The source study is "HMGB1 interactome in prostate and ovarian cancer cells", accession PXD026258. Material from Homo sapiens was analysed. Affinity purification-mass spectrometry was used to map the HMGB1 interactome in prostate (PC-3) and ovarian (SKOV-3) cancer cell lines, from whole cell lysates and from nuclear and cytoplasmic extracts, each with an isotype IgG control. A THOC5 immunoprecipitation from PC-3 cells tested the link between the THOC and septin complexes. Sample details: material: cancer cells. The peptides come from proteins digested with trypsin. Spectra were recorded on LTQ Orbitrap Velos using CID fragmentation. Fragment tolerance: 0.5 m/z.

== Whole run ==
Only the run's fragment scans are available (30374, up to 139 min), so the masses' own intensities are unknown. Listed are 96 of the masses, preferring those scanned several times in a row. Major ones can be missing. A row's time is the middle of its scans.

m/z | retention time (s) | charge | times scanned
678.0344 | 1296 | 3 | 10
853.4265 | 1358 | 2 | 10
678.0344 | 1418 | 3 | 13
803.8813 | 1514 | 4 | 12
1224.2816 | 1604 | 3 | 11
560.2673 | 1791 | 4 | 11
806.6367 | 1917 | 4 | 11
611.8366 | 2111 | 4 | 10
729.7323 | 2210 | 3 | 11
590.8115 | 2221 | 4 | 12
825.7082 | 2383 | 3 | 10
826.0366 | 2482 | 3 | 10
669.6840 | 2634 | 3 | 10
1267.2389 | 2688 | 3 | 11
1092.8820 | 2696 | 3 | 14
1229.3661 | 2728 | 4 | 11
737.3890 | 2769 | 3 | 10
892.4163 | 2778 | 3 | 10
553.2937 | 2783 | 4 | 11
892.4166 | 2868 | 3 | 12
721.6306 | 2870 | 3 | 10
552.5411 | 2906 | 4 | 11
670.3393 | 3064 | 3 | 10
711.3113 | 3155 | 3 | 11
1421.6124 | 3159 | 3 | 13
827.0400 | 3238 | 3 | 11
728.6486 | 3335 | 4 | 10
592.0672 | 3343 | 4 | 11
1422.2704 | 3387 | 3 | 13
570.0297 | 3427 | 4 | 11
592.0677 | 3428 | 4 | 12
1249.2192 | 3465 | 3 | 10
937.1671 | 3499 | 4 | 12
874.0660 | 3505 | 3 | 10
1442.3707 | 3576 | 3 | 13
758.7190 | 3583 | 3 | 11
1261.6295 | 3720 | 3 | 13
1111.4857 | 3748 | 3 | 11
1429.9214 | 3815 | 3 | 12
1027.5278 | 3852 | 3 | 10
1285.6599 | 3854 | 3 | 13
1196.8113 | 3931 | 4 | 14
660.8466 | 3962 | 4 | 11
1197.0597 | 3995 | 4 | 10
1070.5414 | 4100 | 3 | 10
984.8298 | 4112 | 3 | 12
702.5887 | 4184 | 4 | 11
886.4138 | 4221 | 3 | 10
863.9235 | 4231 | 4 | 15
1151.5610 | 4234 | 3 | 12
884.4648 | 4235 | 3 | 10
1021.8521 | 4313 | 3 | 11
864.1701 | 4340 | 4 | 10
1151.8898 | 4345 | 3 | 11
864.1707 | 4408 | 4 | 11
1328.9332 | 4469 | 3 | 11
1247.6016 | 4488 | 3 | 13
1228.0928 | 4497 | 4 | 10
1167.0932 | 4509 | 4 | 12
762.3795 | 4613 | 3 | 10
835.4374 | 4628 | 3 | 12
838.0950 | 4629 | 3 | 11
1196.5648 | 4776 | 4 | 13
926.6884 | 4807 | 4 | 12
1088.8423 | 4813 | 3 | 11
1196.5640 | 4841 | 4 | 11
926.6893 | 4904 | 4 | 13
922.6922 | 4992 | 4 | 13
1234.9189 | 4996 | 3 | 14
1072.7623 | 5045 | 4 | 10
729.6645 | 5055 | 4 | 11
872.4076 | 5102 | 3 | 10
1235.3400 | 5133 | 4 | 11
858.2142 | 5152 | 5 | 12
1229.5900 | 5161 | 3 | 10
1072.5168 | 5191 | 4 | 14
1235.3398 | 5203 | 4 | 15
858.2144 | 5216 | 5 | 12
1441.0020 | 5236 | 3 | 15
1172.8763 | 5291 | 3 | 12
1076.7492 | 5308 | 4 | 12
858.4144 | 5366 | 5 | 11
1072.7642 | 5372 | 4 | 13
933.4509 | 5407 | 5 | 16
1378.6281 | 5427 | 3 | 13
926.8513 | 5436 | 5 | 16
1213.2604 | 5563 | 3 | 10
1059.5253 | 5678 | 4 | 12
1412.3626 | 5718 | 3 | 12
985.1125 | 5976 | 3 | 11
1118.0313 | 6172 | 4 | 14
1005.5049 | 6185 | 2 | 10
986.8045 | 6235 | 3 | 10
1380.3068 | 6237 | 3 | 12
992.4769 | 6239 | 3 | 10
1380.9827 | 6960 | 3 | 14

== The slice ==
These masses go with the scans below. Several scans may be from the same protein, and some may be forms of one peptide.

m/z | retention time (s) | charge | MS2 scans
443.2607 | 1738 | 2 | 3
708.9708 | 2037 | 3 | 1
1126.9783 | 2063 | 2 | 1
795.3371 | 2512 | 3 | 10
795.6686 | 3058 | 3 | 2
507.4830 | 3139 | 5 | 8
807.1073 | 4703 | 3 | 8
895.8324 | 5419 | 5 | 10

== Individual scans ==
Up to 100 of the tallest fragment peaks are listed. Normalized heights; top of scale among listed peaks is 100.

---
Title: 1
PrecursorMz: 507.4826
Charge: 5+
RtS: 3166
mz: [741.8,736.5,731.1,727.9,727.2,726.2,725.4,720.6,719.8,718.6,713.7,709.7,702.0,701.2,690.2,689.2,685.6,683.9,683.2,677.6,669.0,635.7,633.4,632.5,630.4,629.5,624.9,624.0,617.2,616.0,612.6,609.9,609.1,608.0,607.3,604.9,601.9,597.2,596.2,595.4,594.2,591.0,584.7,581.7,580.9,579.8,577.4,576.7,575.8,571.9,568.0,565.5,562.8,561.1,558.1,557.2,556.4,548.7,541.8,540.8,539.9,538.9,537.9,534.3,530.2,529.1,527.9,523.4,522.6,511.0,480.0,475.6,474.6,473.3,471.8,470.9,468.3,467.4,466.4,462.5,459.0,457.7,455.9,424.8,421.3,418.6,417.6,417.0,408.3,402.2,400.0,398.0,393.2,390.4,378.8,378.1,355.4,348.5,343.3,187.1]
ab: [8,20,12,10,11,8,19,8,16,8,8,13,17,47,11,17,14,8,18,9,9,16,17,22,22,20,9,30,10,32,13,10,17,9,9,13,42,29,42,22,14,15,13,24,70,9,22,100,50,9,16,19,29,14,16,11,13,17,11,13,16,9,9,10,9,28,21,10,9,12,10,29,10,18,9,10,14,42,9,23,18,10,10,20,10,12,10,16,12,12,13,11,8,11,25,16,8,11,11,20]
Marked peaks: -
Peptide call: no peptide assigned

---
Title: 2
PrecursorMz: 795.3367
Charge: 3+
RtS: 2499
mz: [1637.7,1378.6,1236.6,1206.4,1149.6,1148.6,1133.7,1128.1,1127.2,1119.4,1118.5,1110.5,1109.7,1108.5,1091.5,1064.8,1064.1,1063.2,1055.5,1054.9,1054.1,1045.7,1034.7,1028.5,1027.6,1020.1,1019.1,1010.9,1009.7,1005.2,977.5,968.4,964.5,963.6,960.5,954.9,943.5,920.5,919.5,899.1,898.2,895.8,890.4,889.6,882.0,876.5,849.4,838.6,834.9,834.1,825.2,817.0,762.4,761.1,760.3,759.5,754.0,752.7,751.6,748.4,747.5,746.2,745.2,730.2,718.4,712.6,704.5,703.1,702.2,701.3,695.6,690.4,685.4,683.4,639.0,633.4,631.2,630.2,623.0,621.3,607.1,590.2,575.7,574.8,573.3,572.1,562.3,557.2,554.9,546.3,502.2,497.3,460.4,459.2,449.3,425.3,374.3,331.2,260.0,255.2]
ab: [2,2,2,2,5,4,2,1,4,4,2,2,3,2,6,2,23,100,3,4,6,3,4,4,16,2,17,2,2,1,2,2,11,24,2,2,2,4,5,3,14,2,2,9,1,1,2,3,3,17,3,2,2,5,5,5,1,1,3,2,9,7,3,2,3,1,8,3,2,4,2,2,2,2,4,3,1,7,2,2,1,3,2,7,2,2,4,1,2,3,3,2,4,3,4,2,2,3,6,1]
Marked peaks:
449.3 → y4
562.3 → y5
633.4 → y6
690.4 → y7
747.5 → y8
919.5 → y10
460.4 → y10²⁺
1091.5 → y12
546.3 → y12²⁺
1148.6 → y13
574.8 → y13²⁺
704.5 → y15²⁺
834.1 → y17²⁺
898.2 → y18²⁺
963.6 → y19²⁺
1027.6 → y20²⁺
1063.2 → y21²⁺
1127.2 → y22²⁺
260.0 → b2
331.2 → b3
459.2 → b4
590.2 → b5
718.4 → b6
849.4 → b7
977.5 → b8
1637.7 → b15
889.6 → y18-NH3²⁺
1019.1 → y20-NH3²⁺
573.3 → b5-NH3
701.3 → b6-NH3
702.2 → b6-NH3 iso1
748.4 → y8 iso1
Peptide call: MQAQMQMQMQGGDGDGGALGHHV
Est. probability: 99%
From: Septin-2 (SEPTIN2, Q15019)

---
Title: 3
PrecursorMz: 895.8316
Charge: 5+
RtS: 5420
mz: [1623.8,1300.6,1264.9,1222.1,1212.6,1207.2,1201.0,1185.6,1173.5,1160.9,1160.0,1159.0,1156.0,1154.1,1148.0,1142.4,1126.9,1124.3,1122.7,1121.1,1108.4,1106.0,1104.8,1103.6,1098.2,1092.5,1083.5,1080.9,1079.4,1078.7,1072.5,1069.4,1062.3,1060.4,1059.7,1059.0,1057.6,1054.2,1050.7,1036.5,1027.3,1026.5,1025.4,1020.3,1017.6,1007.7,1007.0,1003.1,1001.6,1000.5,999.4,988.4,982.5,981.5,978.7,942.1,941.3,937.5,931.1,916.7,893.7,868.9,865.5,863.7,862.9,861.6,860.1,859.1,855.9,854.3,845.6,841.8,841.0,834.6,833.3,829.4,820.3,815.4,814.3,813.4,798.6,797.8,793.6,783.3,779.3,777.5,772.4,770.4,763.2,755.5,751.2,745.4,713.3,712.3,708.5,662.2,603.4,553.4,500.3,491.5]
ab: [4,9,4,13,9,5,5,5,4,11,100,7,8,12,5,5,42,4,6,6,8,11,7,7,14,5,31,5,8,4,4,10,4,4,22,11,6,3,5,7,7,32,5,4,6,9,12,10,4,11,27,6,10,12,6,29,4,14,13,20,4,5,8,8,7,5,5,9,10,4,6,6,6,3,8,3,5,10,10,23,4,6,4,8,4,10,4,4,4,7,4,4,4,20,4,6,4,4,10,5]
Marked peaks: -
Peptide call: none found

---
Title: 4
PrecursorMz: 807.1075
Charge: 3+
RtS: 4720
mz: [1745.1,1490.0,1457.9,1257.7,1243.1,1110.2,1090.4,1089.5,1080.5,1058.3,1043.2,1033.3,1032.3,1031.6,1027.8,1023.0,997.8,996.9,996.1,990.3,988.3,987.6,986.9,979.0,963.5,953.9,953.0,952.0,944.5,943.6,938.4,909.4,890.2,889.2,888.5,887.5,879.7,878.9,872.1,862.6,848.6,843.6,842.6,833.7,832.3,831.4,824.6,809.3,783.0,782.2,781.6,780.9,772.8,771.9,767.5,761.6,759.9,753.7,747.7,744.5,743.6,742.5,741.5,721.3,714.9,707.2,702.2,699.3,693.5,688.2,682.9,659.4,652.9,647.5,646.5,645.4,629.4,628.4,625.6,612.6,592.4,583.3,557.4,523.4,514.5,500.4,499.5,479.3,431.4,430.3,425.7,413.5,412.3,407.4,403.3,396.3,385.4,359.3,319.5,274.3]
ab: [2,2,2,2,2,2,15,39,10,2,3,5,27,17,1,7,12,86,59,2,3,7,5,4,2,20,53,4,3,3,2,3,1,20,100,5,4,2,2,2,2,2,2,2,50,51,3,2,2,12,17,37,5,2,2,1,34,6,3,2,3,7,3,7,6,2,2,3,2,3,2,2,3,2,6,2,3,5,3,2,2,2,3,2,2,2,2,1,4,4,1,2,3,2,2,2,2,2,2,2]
Marked peaks:
646.5 → y5
759.9 → y6
888.5 → y7
652.9 → b15²⁺
831.4 → b18²⁺
887.5 → b19²⁺
952.0 → b20²⁺
1080.5 → b22²⁺
628.4 → y5-H2O
741.5 → y6-H2O
742.5 → y6-NH3
647.5 → y5 iso1
743.6 → y6-NH3 iso1
Peptide call: APPGPAGLSGGESLLVKQ(+0.98)IEEQIK
Est. probability: 40%
Competing matches: another sequence or form (60%)
From: Striatin-4 (STRN4, Q9NRL3), if the peptide is right

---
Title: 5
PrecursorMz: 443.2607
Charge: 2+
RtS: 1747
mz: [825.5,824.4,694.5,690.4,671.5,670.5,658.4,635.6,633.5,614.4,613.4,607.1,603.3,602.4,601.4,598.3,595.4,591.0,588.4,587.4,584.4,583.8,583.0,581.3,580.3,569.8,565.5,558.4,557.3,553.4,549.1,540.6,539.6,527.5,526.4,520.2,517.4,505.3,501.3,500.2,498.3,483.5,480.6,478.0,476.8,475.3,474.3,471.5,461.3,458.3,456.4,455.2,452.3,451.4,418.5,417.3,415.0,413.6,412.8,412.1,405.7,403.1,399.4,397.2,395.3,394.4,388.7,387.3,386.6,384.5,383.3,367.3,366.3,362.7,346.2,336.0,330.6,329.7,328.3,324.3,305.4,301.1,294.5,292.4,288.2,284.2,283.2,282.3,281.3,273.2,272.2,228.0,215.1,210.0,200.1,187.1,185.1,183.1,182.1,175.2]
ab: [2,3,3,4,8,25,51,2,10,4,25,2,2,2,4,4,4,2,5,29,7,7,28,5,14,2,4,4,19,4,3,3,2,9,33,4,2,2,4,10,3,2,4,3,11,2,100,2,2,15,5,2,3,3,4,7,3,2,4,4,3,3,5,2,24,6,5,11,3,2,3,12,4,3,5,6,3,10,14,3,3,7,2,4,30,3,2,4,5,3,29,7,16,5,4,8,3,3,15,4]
Marked peaks:
175.2 → y1
288.2 → y2
417.3 → y3
474.3 → y4
587.4 → y5
658.4 → y6
329.7 → y6²⁺
598.3 → b6
395.3 → b4-NH3
580.3 → b6-H2O
475.3 → y4 iso1
588.4 → y5 iso1
Peptide call: QVALGELR
Est. probability: 99%
From: E3 ubiquitin-protein ligase TRIM21 (TRIM21, P19474)

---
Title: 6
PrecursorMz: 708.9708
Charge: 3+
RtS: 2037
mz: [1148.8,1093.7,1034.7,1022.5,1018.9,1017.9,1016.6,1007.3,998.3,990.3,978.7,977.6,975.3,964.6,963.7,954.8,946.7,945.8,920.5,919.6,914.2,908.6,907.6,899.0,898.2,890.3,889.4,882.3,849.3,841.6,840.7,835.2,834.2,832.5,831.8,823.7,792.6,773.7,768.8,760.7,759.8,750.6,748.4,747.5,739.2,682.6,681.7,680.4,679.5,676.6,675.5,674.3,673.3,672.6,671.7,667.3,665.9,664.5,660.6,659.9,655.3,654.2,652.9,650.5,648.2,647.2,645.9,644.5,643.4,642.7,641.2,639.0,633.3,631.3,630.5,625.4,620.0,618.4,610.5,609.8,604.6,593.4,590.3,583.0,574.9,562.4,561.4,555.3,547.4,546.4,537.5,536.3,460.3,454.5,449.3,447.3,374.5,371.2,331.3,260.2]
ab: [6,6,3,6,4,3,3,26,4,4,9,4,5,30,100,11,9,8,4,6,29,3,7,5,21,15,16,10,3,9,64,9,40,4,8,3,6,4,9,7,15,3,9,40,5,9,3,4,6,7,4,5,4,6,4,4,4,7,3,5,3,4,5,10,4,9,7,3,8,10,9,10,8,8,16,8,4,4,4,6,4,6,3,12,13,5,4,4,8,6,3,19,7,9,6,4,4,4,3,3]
Against scan 2, the neutral mass is about 259.10 Da lighter. Recurring here: scan 2's y5, y6, y8, y10, y13²⁺, y17²⁺, y18²⁺ and y19²⁺. Moved by the same mass: that scan's b7 to 590.3 (b5 here).
Marked peaks:
449.3 → y4
562.4 → y5
633.3 → y6
747.5 → y8
919.6 → y10
574.9 → y13²⁺
639.0 → y14²⁺
768.8 → y16²⁺
834.2 → y17²⁺
898.2 → y18²⁺
963.7 → y19²⁺
642.7 → y19³⁺
590.3 → b5
849.3 → b7
748.4 → y8 iso1
920.5 → y10 iso1
Peptide call: AQMQMQMQGGDGDGGALGHHV
Est. probability: 99%
From: Septin-2 (SEPTIN2, Q15019)

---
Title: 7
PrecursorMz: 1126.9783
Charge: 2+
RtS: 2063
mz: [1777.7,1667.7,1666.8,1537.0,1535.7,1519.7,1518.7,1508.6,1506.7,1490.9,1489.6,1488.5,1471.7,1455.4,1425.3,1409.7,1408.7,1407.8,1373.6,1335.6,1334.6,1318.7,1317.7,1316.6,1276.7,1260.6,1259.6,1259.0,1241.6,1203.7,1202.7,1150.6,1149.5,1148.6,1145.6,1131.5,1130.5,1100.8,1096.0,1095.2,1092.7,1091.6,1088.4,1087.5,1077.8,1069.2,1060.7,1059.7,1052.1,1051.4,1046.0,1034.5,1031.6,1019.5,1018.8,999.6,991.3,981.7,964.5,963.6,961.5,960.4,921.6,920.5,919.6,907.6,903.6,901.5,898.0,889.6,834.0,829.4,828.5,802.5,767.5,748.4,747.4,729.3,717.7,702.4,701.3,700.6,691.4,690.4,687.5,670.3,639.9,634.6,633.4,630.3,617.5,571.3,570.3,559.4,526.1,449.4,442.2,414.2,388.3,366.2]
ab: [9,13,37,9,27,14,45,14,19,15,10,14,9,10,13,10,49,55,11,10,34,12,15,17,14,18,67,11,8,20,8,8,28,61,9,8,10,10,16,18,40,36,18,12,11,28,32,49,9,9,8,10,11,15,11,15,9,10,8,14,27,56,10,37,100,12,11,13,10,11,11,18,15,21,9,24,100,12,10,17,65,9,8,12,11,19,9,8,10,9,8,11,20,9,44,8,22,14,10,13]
Relative to scan 6, this peptide measures about 128.05 Da heavier. The peaks in common include scan 6's y4, y6, y8, y10, y17²⁺, y18²⁺ and y19²⁺. Moved by the same mass: scan 6's y5 to 690.4 (y7 here).
Marked peaks:
449.4 → y4
633.4 → y6
690.4 → y7
747.4 → y8
919.6 → y10
1034.5 → y11
1091.6 → y12
1148.6 → y13
1276.7 → y14
1407.8 → y15
1535.7 → y16
1666.8 → y17
834.0 → y17²⁺
898.0 → y18²⁺
963.6 → y19²⁺
1334.6 → b12
1506.7 → b14
1259.6 → y14-NH3
1518.7 → y16-NH3
442.2 → b4-NH3
570.3 → b5-NH3
701.3 → b6-NH3
829.4 → b7-NH3
960.4 → b8-NH3
1087.5 → b9-H2O
1088.4 → b9-NH3
1145.6 → b10-NH3
1316.6 → b12-H2O
1373.6 → b13-H2O
559.4 → a5
702.4 → b6-NH3 iso1
748.4 → y8 iso1
920.5 → y10 iso1
961.5 → b8-NH3 iso1
1149.5 → y13 iso1
1260.6 → y14-NH3 iso1
1317.7 → b12-H2O iso1
1335.6 → b12 iso1
1408.7 → y15 iso1
1519.7 → y16-NH3 iso1
1667.7 → y17 iso1
Peptide call: QAQMQMQMQGGDGDGGALGHHV
Est. probability: 99%
From: Septin-2 (SEPTIN2, Q15019)

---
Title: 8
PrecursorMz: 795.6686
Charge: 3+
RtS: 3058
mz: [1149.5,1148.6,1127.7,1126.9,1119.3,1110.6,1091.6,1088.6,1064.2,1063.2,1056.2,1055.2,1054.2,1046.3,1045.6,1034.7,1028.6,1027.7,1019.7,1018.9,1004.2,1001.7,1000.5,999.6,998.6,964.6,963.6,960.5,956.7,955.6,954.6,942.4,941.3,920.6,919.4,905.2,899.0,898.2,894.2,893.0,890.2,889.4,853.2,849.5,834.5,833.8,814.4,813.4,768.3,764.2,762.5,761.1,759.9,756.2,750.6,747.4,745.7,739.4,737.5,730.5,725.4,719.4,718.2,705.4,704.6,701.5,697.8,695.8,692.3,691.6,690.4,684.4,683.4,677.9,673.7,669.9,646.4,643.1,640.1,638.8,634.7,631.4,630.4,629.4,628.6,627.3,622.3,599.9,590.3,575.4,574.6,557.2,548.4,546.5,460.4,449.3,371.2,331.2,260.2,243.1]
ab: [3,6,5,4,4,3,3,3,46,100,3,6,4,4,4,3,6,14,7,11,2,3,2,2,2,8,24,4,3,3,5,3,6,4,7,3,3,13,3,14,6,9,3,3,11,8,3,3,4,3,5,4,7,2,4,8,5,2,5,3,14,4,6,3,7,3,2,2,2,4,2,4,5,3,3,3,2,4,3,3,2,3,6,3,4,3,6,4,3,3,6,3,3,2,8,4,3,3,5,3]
Marked peaks:
449.3 → y4
690.4 → y7
747.4 → y8
919.4 → y10
1148.6 → y13
898.2 → y18²⁺
963.6 → y19²⁺
1027.7 → y20²⁺
1063.2 → y21²⁺
260.2 → b2
331.2 → b3
590.3 → b5
718.2 → b6
849.5 → b7
889.4 → y18-NH3²⁺ or y18-H2O²⁺
1018.9 → y20-NH3²⁺ or y20-H2O²⁺
920.6 → y10 iso1
1149.5 → y13 iso1
Peptide call: MQAQMQMQMQGGDGDGGALGHHV isolated at M+1
Est. probability: 80%
Competing matches: another sequence or form (20%)
From: Septin-2 (SEPTIN2, Q15019), if the peptide is right

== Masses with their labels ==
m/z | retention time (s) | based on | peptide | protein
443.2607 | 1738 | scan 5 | QVALGELR | TRIM21
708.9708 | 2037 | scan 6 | AQMQMQMQGGDGDGGALGHHV | SEPTIN2
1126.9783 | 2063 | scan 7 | QAQMQMQMQGGDGDGGALGHHV | SEPTIN2
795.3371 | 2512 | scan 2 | MQAQMQMQMQGGDGDGGALGHHV | SEPTIN2
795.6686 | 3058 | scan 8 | MQAQMQMQMQGGDGDGGALGHHV isolated at M+1 (uncertain) | SEPTIN2, if the peptide is right
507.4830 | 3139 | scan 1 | unlabelled | -
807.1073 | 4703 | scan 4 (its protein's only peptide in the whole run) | APPGPAGLSGGESLLVKQ(+0.98)IEEQIK (only a guess) | STRN4, if the peptide is right (rests on one peptide)
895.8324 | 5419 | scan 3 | unlabelled | -

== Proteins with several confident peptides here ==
- Scans 2, 6 and 7: 3 peptides of Septin-2 (SEPTIN2, Q15019). These scans cover residues 339-361 of its 361 residues. Scan 8 may belong here too.